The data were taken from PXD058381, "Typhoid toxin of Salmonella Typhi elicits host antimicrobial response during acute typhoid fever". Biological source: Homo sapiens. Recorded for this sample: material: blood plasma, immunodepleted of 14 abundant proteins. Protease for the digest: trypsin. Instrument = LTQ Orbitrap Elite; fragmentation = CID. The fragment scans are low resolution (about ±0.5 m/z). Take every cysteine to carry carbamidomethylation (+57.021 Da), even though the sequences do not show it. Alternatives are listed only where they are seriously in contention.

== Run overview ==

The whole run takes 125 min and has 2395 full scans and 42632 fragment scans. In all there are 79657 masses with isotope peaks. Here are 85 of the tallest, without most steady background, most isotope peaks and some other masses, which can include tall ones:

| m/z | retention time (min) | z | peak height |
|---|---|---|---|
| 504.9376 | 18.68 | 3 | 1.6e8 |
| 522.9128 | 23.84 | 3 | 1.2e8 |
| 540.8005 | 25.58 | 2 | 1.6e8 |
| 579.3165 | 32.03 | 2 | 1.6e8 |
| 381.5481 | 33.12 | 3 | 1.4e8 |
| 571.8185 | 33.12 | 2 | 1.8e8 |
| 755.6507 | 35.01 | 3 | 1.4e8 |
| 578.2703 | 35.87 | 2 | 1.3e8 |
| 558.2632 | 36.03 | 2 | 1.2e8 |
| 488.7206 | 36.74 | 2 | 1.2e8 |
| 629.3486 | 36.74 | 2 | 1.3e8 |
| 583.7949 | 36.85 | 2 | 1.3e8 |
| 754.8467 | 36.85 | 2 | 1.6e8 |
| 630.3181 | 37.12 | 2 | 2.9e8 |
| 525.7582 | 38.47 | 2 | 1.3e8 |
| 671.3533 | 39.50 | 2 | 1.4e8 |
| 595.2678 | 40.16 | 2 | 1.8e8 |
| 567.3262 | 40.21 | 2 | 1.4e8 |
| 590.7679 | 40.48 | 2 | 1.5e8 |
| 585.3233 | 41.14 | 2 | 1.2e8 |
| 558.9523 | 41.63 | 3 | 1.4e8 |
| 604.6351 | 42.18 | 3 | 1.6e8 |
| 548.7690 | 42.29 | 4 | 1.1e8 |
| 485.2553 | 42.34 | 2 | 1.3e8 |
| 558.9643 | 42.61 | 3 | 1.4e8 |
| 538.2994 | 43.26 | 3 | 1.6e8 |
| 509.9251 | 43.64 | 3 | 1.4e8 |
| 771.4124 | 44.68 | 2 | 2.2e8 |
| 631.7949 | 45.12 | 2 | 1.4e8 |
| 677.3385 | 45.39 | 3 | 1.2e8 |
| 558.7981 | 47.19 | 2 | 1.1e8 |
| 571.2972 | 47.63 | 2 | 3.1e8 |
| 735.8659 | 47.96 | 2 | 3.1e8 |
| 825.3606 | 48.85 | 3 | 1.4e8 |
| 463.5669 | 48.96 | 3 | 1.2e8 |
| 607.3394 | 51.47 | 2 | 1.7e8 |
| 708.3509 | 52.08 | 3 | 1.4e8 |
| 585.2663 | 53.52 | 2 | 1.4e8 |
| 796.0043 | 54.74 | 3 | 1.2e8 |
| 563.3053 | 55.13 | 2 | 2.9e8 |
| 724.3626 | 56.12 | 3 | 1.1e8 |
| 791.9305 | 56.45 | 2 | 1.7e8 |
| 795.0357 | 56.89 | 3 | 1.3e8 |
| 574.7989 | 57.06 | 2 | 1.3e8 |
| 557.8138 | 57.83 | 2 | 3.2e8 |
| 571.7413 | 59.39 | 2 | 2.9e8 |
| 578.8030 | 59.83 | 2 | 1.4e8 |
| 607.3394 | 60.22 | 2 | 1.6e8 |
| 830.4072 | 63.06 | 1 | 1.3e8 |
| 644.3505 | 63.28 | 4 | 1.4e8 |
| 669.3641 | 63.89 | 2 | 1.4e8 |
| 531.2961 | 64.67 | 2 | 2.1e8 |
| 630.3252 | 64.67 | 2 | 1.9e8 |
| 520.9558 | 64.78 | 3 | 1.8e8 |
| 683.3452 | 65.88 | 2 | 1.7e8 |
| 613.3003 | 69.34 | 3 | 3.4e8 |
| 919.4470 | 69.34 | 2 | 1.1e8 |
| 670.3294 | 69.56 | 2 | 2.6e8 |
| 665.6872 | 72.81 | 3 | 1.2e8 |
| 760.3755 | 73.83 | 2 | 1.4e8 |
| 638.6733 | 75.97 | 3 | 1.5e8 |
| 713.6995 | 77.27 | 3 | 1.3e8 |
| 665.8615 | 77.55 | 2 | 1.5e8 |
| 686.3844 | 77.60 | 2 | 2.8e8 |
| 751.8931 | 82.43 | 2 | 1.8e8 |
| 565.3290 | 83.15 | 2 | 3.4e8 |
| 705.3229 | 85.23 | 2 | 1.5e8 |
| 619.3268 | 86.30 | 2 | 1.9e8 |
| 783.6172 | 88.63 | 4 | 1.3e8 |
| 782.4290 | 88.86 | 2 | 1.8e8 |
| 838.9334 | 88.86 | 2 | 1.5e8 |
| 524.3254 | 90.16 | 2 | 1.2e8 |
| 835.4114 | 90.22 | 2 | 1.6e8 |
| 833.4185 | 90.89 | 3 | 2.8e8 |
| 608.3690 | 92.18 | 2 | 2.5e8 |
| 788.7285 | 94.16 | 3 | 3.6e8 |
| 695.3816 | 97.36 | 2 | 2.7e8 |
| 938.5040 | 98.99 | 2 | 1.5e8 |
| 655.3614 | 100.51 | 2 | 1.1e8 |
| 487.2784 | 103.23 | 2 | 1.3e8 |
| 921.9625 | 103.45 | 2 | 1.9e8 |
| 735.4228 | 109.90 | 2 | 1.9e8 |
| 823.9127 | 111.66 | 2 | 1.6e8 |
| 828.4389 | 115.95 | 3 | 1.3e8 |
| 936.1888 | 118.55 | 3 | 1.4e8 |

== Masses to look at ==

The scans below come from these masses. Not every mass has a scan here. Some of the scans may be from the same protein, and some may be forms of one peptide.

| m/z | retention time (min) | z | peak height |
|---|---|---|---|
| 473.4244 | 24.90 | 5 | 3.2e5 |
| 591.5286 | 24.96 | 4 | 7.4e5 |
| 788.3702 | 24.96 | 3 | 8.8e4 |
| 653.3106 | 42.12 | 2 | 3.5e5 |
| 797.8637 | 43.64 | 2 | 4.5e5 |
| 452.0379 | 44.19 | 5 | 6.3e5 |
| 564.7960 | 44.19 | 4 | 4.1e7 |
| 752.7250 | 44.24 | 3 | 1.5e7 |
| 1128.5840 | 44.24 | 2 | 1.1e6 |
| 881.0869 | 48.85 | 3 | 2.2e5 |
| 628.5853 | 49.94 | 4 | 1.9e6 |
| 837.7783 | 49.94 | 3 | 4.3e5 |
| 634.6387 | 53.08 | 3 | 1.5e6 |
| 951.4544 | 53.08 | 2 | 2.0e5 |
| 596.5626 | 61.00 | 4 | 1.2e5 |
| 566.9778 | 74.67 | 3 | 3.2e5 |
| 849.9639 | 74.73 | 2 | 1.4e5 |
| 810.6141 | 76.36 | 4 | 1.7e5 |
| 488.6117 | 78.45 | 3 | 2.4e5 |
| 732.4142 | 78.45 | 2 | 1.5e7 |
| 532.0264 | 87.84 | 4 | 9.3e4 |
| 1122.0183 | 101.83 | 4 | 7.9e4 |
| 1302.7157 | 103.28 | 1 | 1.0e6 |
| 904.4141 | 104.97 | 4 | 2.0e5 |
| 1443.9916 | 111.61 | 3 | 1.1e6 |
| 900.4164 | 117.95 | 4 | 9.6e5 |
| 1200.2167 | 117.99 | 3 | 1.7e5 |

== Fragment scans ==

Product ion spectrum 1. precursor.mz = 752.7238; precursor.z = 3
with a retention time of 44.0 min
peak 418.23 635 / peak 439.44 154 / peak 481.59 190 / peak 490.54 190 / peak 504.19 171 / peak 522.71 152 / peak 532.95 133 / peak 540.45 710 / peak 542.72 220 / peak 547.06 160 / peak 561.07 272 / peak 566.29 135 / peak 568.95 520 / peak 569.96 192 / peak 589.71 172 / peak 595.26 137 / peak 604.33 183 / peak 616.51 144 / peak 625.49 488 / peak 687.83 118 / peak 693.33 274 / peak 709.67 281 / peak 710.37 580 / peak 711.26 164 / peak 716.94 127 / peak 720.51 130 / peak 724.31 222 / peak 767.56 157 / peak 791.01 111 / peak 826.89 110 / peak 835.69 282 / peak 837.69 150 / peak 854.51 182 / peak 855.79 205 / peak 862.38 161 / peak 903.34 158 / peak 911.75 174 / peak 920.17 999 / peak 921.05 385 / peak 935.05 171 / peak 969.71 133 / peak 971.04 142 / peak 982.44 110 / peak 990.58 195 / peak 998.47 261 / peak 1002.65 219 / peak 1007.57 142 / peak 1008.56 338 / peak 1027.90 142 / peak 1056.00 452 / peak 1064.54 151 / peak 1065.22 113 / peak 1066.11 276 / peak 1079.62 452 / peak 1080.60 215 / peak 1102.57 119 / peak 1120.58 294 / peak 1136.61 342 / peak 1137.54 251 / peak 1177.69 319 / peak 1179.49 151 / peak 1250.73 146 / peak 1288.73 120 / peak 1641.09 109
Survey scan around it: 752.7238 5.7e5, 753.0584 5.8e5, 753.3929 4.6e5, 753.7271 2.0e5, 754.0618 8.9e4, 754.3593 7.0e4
What each peak is:
y4+	418.23
y6+	604.33
y8+	854.51
y9+	982.44
y10+	1079.62
y10++	540.45
y11+	1136.61
y11++	568.95
y12++	625.49
y16++	835.69
y20++	1064.54
b6+	724.31
b9+	1007.57
b9++	504.19
b10+	1120.58
b10++	561.07
b11+	1177.69
b16++	862.38
b17++	920.17
b18++	969.71
b20++	1056.00
y12-H2O++	616.51
b9-NH3+	990.58
b10-H2O+	1102.57
y14++ or y20+++	710.37
y10+ isotope	1080.60
y11+ isotope	1137.54
Possible sequences:
1. KAEEEHLGILGPQLHADVGDK (99%)
Protein: Ceruloplasmin (CP, P00450)

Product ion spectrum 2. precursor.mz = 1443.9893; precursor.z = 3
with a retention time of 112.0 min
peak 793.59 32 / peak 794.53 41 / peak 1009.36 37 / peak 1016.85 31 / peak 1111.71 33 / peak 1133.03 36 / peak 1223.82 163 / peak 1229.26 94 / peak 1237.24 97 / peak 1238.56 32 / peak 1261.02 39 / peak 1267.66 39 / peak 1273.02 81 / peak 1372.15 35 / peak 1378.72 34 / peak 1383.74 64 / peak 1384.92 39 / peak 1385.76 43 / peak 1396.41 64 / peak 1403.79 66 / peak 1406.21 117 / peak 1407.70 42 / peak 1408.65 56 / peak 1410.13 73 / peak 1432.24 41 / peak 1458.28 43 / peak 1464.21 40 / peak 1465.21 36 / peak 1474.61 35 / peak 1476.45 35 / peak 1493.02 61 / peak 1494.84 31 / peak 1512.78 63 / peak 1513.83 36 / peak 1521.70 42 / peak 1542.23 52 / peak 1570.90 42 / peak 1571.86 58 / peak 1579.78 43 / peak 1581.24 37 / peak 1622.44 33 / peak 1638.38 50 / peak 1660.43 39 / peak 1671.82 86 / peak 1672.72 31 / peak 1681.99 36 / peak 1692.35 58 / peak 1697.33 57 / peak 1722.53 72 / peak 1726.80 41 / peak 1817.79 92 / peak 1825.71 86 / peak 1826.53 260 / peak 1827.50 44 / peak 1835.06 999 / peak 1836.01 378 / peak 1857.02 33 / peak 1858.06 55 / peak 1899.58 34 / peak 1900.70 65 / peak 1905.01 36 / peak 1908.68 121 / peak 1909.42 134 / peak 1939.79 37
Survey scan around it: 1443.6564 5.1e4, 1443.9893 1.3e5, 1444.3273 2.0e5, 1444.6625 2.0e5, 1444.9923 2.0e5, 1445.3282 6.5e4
What each peak is:
y7+	793.59
y11+	1223.82
y12+	1383.74
y13+	1512.78
y15+	1726.80
y24++	1396.41
y27++	1571.86
y29++	1671.82
y30++	1722.53
y32++	1835.06
y33++	1908.68
y33+++	1273.02
b16+	1857.02
b22++	1229.26
y13-H2O+	1494.84
b13-NH3+	1385.76
y12+ isotope	1384.92
y13+ isotope	1513.83
Possible sequences:
1. DTANLFPQTSLTLHMWPDTEGTFN(deam)VECLTTDHYTGGMK (65%)
2. DTANLFPQ(deam)TSLTLHMWPDTEGTFNVECLTTDHYTGGMK (5%)
3. other (30%)
Protein: Ceruloplasmin (CP, P00450), if the peptide is right

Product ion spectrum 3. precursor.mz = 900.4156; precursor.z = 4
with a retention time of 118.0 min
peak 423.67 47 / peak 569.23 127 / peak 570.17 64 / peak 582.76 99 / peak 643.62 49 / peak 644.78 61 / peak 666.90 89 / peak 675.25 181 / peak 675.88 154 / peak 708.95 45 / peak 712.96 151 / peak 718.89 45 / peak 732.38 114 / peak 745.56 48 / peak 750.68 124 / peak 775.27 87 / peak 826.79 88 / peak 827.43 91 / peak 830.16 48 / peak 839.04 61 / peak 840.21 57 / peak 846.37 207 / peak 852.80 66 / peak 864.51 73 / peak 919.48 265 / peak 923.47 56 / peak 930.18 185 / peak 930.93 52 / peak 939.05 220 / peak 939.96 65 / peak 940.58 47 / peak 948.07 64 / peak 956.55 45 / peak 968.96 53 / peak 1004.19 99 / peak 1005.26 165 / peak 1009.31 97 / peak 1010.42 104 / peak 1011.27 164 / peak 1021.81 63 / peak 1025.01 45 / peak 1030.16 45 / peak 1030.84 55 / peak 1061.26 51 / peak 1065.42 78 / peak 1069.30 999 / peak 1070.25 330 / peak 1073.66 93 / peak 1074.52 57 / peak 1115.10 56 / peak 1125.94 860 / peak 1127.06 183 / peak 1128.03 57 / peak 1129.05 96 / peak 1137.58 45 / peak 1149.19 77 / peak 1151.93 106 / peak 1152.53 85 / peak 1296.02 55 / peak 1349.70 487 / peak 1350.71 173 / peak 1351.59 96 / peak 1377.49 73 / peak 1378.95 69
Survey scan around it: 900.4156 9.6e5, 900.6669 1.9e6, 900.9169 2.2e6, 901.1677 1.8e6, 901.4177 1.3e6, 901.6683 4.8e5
What each peak is:
y5+	569.23
y6+	732.38
y7+	846.37
y7++	423.67
y8+	1009.31
y9+	1137.58
y11+	1349.70
y11++	675.25
b13++	775.27
b14++	839.04
b16++	939.05
b18++	1069.30
b19++	1125.94
b16-H2O++	930.18
b27+++ or y18-H2O++	1073.66
y5+ isotope	570.17
y11+ isotope	1350.71
Possible sequences:
1. MRKDDIMLDEGMLQSLMELPDQYNYGMYAK (99%)
Protein: Complement component C8 alpha chain (C8A, P07357)

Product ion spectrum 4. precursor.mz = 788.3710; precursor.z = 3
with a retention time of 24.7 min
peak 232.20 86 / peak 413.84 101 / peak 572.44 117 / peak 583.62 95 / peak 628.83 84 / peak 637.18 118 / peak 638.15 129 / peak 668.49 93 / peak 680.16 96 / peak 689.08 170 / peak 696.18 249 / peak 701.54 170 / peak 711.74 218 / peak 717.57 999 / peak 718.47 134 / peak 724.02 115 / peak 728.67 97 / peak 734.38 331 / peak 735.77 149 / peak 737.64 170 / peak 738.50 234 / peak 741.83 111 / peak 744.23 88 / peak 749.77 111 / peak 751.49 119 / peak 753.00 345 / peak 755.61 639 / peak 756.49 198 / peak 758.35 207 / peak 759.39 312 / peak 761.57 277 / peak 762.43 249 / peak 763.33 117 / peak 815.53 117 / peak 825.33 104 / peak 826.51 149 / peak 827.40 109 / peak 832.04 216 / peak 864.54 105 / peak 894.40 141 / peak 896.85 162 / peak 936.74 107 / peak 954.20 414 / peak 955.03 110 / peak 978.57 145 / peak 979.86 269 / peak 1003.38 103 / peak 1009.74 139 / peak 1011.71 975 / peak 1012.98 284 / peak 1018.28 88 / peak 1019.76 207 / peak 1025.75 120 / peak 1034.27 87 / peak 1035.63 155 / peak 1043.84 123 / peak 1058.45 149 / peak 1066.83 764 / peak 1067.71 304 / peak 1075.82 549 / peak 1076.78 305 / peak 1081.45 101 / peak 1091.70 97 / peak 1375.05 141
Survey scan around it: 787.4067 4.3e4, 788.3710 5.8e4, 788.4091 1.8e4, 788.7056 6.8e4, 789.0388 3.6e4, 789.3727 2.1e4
What each peak is:
y2+	232.20
y6+	668.49
y7+	815.53
y11++	637.18
y14++	832.04
y15++	896.85
y16++	954.20
y17++	1011.71
y18++	1075.82
y18+++	717.57
y19+++	755.61
b18++	1066.83
Possible sequences:
1. VNKDDEEFIESNKM(ox)HAIN(deam)GR (85%)
2. other (15%)
Protein: Ceruloplasmin (CP, P00450)

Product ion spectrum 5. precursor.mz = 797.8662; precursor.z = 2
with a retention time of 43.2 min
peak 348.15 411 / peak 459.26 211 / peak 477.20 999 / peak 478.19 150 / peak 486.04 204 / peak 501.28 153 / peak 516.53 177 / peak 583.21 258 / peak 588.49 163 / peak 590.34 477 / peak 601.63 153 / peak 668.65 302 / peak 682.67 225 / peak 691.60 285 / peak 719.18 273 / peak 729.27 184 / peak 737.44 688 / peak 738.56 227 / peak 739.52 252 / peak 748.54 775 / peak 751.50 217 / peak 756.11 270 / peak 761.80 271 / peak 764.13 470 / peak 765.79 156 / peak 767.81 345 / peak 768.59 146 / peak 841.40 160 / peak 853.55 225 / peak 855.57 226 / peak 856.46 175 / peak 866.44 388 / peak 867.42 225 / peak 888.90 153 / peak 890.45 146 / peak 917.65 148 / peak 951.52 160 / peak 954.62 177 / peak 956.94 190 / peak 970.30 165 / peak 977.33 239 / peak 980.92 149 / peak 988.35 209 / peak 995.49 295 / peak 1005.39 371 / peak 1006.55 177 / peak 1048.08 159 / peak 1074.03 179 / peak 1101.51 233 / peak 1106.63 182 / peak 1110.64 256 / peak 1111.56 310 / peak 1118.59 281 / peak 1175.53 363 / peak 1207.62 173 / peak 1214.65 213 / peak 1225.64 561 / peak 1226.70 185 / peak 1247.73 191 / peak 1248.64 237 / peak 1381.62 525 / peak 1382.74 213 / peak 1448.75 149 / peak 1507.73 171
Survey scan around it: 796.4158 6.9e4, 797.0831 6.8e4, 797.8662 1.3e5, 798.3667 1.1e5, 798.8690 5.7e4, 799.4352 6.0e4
What each peak is:
y3+	348.15
y4+	477.20
y5+	590.34
y6+	737.44
y7+	866.44
y8+	995.49
y9+	1110.64
y10+	1225.64
y11+	1381.62
y11++	691.60
y12++	748.54
b6+	729.27
b8+	1005.39
b9+	1118.59
b12+	1448.75
y4-H2O+	459.26
b5-NH3+	583.21
b7-NH3+	841.40
b8-NH3+	988.35
b9-NH3+	1101.51
y4+ isotope	478.19
y6+ isotope	738.56
y7+ isotope	867.42
b8+ isotope	1006.55
y10+ isotope	1226.70
y11+ isotope	1382.74
Possible sequences:
1. VNK(fo)DDEEFIESNK (90%)
Protein: Ceruloplasmin (CP, P00450)

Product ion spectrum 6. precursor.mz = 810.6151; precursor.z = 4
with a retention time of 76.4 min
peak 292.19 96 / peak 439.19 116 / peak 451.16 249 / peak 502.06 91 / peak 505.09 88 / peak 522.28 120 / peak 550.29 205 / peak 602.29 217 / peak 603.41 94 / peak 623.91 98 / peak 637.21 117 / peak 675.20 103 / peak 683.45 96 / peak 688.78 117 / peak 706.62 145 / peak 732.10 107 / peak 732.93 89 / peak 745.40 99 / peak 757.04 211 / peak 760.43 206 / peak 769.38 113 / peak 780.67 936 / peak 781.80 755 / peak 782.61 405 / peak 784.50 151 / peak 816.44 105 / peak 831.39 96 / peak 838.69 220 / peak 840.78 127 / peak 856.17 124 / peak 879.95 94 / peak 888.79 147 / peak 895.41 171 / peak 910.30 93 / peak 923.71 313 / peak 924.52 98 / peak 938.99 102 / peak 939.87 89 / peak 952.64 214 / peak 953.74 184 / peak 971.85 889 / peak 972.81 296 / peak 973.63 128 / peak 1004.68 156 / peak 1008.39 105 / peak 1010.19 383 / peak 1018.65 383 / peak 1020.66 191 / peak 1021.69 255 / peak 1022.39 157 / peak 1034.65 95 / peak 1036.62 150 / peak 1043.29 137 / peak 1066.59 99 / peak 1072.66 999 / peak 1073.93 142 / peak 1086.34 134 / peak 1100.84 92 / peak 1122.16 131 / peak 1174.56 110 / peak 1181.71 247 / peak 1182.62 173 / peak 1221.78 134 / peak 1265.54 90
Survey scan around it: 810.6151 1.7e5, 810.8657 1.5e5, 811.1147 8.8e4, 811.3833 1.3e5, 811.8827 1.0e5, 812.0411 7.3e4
What each peak is:
y12++	780.67
y15++	938.99
y16++	1020.66
y17++	1100.84
y21+++	923.71
y23+++	971.85
b18++	1073.93
b15++ or y14++	888.79
b9-NH3+ or b25+++	1022.39
Possible sequences:
1. NPDGSERPWCYTTDPQIEREFCDLPR with an M+1 precursor (98%)
Protein: Hepatocyte growth factor-like protein (MST1, P26927) (or a close relative)

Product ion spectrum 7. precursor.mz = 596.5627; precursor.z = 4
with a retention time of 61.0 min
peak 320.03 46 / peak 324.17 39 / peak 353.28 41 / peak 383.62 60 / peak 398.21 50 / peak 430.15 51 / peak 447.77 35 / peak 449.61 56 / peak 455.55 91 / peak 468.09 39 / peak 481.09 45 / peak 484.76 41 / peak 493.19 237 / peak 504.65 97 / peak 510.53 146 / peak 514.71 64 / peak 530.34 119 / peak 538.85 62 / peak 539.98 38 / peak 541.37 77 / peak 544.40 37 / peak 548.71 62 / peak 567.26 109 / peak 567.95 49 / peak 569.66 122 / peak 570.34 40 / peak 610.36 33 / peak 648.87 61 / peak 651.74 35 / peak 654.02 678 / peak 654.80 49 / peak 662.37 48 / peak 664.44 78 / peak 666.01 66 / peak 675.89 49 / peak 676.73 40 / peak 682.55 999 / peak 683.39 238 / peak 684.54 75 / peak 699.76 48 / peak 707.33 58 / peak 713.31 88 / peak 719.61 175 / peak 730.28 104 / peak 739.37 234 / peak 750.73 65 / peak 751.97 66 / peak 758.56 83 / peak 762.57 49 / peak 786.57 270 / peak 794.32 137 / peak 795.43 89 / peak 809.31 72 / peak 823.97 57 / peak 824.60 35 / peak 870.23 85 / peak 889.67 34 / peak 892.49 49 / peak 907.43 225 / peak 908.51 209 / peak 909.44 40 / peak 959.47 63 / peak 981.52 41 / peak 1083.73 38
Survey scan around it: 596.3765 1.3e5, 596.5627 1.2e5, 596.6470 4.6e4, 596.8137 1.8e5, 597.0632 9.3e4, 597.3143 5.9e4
What each peak is:
y12++	654.02
y13++	682.55
y13+++	455.55
y14++	739.37
y14+++	493.19
y16++	823.97
b7+	794.32
b8+	907.43
b16++	870.23
y15-H2O++	786.57
Possible sequences:
1. (fo)-AEEEHLGILGPQLHADVGDKVK (30%)
2. other (70%)
Protein: Ceruloplasmin (CP, P00450), if the peptide is right

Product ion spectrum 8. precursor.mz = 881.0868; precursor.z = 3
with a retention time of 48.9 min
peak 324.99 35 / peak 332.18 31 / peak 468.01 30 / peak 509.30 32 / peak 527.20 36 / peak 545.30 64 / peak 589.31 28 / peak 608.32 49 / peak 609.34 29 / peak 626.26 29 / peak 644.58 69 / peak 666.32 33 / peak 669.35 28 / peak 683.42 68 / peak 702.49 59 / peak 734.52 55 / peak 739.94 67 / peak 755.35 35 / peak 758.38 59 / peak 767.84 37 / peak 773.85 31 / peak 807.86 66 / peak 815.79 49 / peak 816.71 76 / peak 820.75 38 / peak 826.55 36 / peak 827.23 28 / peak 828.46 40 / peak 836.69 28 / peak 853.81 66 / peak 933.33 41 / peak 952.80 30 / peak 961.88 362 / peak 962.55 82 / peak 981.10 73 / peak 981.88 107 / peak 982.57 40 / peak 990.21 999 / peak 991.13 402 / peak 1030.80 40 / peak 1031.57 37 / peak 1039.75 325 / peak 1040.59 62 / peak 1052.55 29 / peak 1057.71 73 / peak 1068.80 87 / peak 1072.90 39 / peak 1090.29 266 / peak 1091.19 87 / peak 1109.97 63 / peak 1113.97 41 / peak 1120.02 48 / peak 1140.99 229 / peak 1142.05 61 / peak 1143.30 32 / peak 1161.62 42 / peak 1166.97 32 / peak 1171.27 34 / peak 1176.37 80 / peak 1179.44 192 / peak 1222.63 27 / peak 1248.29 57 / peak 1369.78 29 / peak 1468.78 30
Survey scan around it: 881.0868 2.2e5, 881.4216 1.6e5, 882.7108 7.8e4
What each peak is:
y16++	961.88
y17++	990.21
y18++	1039.75
y19++	1090.29
y20++	1140.99
b22++	1179.44
b23++	1248.29
b6-H2O+	545.30
y17-H2O++ or y17-NH3++	981.88
Possible sequences:
1. GTMATTVGGLPCQAWSHKFPN(deam)DHK (55%)
2. GTMATTVGGLPCQAWSHKFPNDHK with an M+1 precursor (15%)
3. GTMATTVGGLPCQ(deam)AWSHKFPNDHK (15%)
Protein: Hepatocyte growth factor-like protein (MST1, P26927)

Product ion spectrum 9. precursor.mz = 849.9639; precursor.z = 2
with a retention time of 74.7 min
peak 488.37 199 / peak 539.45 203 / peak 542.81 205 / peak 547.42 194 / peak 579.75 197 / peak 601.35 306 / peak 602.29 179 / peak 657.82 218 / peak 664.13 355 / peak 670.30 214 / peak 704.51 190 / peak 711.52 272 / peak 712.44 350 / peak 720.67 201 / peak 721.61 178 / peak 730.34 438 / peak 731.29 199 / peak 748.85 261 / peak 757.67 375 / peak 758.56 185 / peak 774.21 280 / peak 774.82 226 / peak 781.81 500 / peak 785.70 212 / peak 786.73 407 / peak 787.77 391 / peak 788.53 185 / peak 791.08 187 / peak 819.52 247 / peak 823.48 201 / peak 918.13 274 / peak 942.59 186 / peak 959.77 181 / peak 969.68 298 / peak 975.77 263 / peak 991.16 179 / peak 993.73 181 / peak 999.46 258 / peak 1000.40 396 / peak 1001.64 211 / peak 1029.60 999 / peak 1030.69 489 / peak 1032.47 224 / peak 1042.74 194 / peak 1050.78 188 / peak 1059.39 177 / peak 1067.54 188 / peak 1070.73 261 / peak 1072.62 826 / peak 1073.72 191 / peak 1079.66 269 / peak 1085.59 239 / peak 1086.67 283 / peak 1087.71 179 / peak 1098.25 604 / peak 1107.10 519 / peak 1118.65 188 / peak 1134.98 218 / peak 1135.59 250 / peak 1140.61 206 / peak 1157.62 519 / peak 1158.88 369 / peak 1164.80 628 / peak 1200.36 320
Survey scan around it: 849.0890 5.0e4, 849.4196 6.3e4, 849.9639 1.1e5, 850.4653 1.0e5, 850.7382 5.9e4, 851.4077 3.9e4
What each peak is:
y4+	488.37
y5+	601.35
y6+	730.34
y8+	1029.60
y9+	1157.62
y12++	757.67
b6+	670.30
y9-NH3+	1140.61
y6+ isotope	731.29
y8+ isotope	1030.69
Possible sequences:
1. ANNNKQWLEIDLLK (99%)
Protein: Coagulation factor V (F5, P12259)

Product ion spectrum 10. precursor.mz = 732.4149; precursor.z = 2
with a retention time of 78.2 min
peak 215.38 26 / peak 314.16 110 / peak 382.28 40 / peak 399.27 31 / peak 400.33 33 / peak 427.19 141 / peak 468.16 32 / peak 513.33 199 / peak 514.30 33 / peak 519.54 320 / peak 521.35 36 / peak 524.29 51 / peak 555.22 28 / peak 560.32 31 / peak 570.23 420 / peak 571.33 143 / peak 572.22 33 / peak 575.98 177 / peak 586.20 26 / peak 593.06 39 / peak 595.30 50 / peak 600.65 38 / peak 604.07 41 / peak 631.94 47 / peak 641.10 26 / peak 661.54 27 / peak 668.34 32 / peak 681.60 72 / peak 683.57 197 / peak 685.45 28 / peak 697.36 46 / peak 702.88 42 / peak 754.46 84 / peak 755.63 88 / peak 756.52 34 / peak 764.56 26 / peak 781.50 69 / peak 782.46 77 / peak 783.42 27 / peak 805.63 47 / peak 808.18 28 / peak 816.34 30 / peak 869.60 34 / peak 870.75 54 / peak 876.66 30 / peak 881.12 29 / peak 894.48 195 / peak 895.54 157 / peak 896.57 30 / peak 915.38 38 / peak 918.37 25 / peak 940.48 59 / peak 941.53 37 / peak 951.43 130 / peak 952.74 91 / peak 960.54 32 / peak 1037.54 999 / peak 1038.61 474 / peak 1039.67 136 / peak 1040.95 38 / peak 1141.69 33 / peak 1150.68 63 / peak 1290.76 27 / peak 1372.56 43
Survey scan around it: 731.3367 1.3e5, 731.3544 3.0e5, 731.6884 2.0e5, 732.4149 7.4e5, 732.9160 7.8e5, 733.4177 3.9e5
What each peak is:
y4+	513.33
y5+	570.23
y6+	683.57
y7+	754.46
y8+	869.60
y9+	940.48
y10+	1037.54
y10++	519.54
y11+	1150.68
y11++	575.98
b3+	314.16
b4+	427.19
b5+	524.29
b6+	595.30
b8+	781.50
b9+	894.48
b10+	951.43
y4+ isotope	514.30
y5+ isotope	571.33
y9+ isotope	941.53
y10+ isotope	1038.61
Possible sequences:
1. LAELPADALGPLQR (99%)
Protein: Insulin-like growth factor-binding protein complex acid labile subunit (IGFALS, P35858)

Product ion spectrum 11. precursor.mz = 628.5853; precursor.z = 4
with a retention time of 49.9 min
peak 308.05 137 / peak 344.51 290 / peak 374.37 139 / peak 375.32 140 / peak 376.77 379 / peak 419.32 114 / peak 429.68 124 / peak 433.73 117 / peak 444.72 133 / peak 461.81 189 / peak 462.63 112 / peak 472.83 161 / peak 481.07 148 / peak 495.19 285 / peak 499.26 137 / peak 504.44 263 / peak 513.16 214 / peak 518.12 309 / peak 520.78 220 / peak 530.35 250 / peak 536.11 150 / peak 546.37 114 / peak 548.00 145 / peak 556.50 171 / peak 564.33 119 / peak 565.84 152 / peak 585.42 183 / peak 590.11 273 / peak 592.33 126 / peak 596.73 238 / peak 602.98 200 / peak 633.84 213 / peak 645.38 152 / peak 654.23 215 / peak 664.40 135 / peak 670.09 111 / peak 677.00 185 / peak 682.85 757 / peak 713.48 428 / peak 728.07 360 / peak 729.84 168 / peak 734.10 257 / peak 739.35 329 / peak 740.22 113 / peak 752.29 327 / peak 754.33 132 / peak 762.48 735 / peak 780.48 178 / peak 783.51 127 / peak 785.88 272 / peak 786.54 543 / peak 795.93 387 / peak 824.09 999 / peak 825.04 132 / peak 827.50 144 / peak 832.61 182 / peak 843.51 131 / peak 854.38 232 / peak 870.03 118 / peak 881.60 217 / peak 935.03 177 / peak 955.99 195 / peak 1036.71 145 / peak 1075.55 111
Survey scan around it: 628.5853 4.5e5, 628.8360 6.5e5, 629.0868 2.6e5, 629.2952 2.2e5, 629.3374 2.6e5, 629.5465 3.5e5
What each peak is:
y3+	374.37
y5+	546.37
y6+	645.38
y12++	654.23
y13++	682.85
y14++	739.35
y15++	795.93
y16++	824.09
y21+++	762.48
b6+	752.29
b6++	376.77
b8++	461.81
b9++	518.12
b20+++	713.48
Possible sequences:
1. (fo)-KAEEEHLGILGPQLHADVGDKVK (50%)
2. K(fo)AEEEHLGILGPQLHADVGDKVK (15%)
3. other (35%)
Protein: Ceruloplasmin (CP, P00450), if the peptide is right

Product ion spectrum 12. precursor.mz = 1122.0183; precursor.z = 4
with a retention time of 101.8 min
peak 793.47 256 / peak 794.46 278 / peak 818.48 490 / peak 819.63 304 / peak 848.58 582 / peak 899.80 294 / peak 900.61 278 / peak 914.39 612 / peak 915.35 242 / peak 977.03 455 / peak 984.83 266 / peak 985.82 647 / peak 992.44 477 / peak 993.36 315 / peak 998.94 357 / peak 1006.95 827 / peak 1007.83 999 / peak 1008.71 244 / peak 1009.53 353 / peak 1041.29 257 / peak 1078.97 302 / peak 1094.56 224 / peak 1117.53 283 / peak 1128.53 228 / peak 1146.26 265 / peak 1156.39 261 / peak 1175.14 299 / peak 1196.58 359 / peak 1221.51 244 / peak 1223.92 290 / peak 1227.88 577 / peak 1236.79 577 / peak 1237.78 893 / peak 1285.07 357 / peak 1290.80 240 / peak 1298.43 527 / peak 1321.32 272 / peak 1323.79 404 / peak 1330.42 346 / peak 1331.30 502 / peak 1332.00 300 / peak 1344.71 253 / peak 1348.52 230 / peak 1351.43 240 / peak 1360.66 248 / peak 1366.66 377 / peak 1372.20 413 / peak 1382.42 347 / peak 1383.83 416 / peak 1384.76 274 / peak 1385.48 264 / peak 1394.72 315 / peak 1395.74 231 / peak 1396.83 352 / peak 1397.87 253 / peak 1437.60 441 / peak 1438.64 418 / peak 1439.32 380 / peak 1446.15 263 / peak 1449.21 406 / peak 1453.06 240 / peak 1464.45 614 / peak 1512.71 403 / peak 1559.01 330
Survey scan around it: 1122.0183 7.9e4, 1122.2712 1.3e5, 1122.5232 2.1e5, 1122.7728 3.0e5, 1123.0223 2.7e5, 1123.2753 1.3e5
What each peak is:
y7+	793.47
y9+	1009.53
y12+	1383.83
y13+	1512.71
y23++	1330.42
y25++	1464.45
b7+	818.48
b12+	1344.71
b14+	1559.01
b15++	848.58
b25++	1437.60
b34+++	1332.00
y23-H2O++	1321.32
precursor-H2O++++	1117.53
b7+ isotope	819.63
y12+ isotope	1384.76
Possible sequences:
1. RDTANLFPQTSLTLHMWPDTEGTFNVECLTTDHYTGGMK (90%)
Protein: Ceruloplasmin (CP, P00450)

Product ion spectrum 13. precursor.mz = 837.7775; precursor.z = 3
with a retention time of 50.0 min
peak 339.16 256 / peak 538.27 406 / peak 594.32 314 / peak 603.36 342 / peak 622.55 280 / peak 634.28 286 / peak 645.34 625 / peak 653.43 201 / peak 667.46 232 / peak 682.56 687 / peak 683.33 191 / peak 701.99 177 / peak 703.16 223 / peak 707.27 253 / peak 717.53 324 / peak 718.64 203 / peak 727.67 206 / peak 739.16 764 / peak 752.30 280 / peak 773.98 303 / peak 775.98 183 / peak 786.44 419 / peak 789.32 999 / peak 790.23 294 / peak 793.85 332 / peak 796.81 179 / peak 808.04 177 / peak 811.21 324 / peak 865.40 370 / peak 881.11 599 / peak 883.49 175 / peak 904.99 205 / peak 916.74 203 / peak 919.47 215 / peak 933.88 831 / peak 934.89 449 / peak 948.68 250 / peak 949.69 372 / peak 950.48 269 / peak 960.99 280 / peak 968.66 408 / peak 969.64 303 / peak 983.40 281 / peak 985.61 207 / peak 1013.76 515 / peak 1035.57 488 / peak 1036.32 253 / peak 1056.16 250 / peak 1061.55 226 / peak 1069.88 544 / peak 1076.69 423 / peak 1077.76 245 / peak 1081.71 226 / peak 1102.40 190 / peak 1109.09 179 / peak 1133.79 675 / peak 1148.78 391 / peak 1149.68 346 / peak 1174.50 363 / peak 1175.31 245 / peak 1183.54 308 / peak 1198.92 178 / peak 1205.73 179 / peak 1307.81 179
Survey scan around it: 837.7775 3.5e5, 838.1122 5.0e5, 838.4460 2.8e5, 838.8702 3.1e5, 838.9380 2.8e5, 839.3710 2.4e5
What each peak is:
y6+	645.34
y9+	968.66
y10+	1081.71
y13++	682.56
y14++	739.16
y19++	1013.76
b6+	752.30
b7+	865.40
b9+	1035.57
b10+	1148.78
b11+	1205.73
b11++	603.36
b17++	933.88
b18++	983.40
b20++	1069.88
b21++	1133.79
b22++	1183.54
b22+++	789.32
b3-H2O+	339.16
y9+ isotope	969.64
b10+ isotope	1149.68
Possible sequences:
1. K(fo)AEEEHLGILGPQLHADVGDKVK (40%)
2. (fo)-KAEEEHLGILGPQLHADVGDKVK (25%)
3. other (35%)
Protein: Ceruloplasmin (CP, P00450), if the peptide is right

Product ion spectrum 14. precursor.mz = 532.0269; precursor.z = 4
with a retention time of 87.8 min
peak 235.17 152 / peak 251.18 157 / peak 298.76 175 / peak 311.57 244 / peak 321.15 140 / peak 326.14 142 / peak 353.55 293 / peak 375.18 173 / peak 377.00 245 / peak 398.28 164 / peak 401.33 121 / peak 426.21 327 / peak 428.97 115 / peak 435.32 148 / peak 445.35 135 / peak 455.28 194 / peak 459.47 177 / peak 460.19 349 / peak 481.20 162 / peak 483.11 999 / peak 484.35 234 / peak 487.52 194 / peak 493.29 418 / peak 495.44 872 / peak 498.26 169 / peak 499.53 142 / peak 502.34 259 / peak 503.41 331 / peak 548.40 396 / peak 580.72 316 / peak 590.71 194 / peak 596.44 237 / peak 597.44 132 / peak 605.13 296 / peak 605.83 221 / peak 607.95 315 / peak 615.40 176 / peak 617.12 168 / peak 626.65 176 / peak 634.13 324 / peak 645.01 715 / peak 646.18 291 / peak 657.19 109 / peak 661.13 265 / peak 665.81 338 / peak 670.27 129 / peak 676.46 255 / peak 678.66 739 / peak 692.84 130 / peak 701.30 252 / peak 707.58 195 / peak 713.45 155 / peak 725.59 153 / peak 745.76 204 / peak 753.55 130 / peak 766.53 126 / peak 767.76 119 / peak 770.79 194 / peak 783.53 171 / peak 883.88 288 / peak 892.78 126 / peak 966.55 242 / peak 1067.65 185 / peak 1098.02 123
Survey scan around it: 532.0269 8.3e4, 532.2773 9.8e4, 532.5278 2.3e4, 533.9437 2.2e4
What each peak is:
y3+	426.21
y4+	483.11
y5+	596.44
y5++	298.76
y8+	966.55
y9++	548.40
y10++	605.13
y11++	678.66
b7++	459.47
b9++	580.72
b10++	645.01
b11++	701.30
b5-H2O+	615.40
Possible sequences:
1. (fo)-TFKDLHFLEELQLGHNR (70%)
2. other (30%)
Protein: Insulin-like growth factor-binding protein complex acid labile subunit (IGFALS, P35858), if the peptide is right

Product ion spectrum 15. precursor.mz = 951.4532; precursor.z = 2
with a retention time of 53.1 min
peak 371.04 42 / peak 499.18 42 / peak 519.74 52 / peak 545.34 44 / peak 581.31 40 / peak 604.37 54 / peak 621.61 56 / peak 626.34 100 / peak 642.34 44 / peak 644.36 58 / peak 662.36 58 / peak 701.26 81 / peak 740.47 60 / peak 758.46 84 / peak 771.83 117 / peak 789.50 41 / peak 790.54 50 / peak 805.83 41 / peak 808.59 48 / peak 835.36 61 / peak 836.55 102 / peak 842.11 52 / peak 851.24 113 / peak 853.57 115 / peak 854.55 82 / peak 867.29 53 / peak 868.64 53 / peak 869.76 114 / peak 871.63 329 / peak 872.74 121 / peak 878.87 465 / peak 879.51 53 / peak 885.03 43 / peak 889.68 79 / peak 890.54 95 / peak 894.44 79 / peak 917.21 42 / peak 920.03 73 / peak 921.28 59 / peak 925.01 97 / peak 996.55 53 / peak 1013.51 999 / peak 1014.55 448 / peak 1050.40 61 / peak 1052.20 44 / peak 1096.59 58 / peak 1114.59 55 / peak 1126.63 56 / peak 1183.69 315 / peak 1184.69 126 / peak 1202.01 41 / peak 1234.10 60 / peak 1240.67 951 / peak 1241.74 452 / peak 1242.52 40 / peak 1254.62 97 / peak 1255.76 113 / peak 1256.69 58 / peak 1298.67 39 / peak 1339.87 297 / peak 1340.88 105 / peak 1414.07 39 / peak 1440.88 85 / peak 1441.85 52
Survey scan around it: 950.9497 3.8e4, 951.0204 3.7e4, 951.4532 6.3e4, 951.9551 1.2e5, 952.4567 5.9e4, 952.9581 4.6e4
What each peak is:
y8+	1013.51
y9+	1126.63
y10+	1183.69
y11+	1240.67
y12+	1339.87
y13+	1440.88
y14++	771.83
b7+	662.36
b10+	889.68
b17++	878.87
y8-NH3+	996.55
b6-H2O+	545.34
b7-H2O+	644.36
b8-H2O+	701.26
b9-H2O+	758.46
b10-H2O+	871.63
y8+ isotope	1014.55
y10+ isotope	1184.69
y11+ isotope	1241.74
y12+ isotope	1340.88
y13+ isotope	1441.85
Possible sequences:
1. GTMATTVGGLPCQAWSHK (99%)
Protein: Hepatocyte growth factor-like protein (MST1, P26927)

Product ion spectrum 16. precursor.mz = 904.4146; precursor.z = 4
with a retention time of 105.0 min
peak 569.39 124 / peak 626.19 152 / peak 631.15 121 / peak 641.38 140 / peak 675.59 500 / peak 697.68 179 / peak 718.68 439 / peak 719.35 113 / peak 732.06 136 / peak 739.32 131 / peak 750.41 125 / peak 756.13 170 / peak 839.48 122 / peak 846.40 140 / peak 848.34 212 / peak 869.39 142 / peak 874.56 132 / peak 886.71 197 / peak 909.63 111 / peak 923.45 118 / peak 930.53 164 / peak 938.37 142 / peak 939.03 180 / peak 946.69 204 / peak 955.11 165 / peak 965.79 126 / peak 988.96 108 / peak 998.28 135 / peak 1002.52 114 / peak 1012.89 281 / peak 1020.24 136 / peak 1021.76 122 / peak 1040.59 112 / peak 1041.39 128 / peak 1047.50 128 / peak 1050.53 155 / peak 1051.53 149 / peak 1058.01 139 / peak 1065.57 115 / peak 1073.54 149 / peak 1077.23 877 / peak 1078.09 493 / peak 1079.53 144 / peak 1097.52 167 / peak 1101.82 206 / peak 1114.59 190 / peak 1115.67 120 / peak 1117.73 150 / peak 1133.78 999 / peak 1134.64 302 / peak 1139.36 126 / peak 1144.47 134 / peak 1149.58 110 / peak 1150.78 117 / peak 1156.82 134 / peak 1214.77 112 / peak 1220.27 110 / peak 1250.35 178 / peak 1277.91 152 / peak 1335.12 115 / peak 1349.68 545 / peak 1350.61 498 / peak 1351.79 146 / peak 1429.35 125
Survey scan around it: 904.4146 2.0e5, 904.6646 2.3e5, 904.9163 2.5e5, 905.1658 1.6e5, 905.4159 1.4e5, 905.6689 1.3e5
What each peak is:
y7+	846.40
y11+	1349.68
b16++	939.03
b18++	1077.23
b19++	1133.78
y5+ or y9++	569.39
b17+++ or y11++	675.59
b18+++ or b12++	718.68
y12++ or y6+	732.06
y11+ isotope	1350.61
Possible sequences:
1. MRKDDIMLDEGMLQSLM(ox)ELPDQYNYGMYAK (45%)
2. MRKDDIM(ox)LDEGMLQSLMELPDQYNYGMYAK (15%)
3. M(ox)RKDDIMLDEGMLQSLMELPDQYNYGMYAK (15%)
4. MRKDDIMLDEGM(ox)LQSLMELPDQYNYGMYAK (10%)
Protein: Complement component C8 alpha chain (C8A, P07357)

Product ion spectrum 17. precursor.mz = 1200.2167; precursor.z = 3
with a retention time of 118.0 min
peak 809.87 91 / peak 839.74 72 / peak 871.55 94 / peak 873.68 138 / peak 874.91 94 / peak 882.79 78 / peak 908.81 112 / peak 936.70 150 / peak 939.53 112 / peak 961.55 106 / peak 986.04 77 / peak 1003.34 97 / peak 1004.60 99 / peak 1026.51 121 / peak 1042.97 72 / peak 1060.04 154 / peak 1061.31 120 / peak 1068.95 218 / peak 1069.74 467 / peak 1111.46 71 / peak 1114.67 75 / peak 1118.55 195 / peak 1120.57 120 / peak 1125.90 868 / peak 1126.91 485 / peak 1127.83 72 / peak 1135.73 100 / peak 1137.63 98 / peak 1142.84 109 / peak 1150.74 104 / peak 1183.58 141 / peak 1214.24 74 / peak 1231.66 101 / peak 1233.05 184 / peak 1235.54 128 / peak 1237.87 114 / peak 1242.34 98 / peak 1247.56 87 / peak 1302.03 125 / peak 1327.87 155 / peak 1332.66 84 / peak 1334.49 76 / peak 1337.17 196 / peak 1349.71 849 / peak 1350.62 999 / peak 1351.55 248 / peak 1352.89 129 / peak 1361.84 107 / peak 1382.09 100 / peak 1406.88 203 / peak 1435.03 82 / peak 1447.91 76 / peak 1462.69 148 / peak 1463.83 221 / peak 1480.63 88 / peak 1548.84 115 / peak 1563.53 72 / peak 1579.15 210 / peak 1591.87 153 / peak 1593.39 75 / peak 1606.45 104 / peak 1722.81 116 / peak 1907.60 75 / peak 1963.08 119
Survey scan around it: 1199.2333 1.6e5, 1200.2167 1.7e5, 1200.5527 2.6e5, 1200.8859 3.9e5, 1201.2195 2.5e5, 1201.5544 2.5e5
Same neutral mass as scan 3, in a different charge state and at about the same time. The peaks in common include that scan's b18++, b19++, y9+ and y11+.
What each peak is:
y9+	1137.63
y11+	1349.71
y12+	1462.69
y13+	1591.87
y14+	1722.81
b9+	1118.55
b10+	1247.56
b13+	1548.84
b15++	882.79
b17++	1004.60
b18++	1068.95
b19++	1125.90
b21++	1231.66
y9-NH3+	1120.57
y10-NH3+	1235.54
y11-NH3+	1332.66
b18-H2O++	1060.04
Possible sequences:
1. MRKDDIMLDEGMLQSLMELPDQYNYGMYAK (90%)
Protein: Complement component C8 alpha chain (C8A, P07357)

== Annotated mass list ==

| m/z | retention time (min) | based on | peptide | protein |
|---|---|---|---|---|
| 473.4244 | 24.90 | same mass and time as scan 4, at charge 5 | VNKDDEEFIESNKM(ox)HAIN(deam)GR | CP |
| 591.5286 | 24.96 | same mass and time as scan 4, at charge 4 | VNKDDEEFIESNKM(ox)HAIN(deam)GR | CP |
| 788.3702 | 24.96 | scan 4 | VNKDDEEFIESNKM(ox)HAIN(deam)GR | CP |
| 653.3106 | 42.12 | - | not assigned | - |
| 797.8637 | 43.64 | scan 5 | VNK(fo)DDEEFIESNK | CP |
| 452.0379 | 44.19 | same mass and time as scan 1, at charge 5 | KAEEEHLGILGPQLHADVGDK | CP |
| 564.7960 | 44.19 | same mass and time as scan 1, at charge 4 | KAEEEHLGILGPQLHADVGDK | CP |
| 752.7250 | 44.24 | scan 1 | KAEEEHLGILGPQLHADVGDK | CP |
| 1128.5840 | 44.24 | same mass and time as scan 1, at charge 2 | KAEEEHLGILGPQLHADVGDK | CP |
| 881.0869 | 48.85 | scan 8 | GTMATTVGGLPCQAWSHKFPN(deam)DHK (uncertain) | MST1 |
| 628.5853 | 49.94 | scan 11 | (fo)-KAEEEHLGILGPQLHADVGDKVK (only a guess) | CP, if the peptide is right |
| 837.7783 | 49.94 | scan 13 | K(fo)AEEEHLGILGPQLHADVGDKVK (only a guess) | CP, if the peptide is right |
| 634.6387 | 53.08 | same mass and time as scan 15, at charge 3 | GTMATTVGGLPCQAWSHK | MST1 |
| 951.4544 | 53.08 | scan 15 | GTMATTVGGLPCQAWSHK | MST1 |
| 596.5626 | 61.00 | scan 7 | (fo)-AEEEHLGILGPQLHADVGDKVK (only a guess) | CP, if the peptide is right |
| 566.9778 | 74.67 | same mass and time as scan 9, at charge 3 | ANNNKQWLEIDLLK | F5 |
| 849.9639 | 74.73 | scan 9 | ANNNKQWLEIDLLK | F5 |
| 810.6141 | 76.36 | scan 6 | NPDGSERPWCYTTDPQIEREFCDLPR with an M+1 precursor | MST1 (or a close relative) |
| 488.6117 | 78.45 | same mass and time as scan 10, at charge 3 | LAELPADALGPLQR | IGFALS |
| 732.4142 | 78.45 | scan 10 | LAELPADALGPLQR | IGFALS |
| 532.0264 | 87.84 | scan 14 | (fo)-TFKDLHFLEELQLGHNR (uncertain) | IGFALS, if the peptide is right |
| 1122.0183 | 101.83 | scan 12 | RDTANLFPQTSLTLHMWPDTEGTFNVECLTTDHYTGGMK | CP |
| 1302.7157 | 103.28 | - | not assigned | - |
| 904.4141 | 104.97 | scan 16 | MRKDDIMLDEGMLQSLM(ox)ELPDQYNYGMYAK (site uncertain) | C8A |
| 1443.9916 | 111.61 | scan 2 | DTANLFPQTSLTLHMWPDTEGTFN(deam)VECLTTDHYTGGMK (uncertain) | CP, if the peptide is right |
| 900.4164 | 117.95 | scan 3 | MRKDDIMLDEGMLQSLMELPDQYNYGMYAK | C8A |
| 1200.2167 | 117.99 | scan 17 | MRKDDIMLDEGMLQSLMELPDQYNYGMYAK | C8A |

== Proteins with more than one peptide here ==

- Scans 1, 4, 5 and 12: 4 peptides of Ceruloplasmin (CP, P00450). These scans cover residues 672-710, 799-819 and 945-964 of its 1065 residues. Scans 2, 7, 11 and 13 may belong here too.
- Scans 6, 8 and 15: 3 peptides of Hepatocyte growth factor-like protein (MST1, P26927). These scans cover residues 120-143 and 242-267 of its 711 residues. 1 of the peptides could also come from a close relative.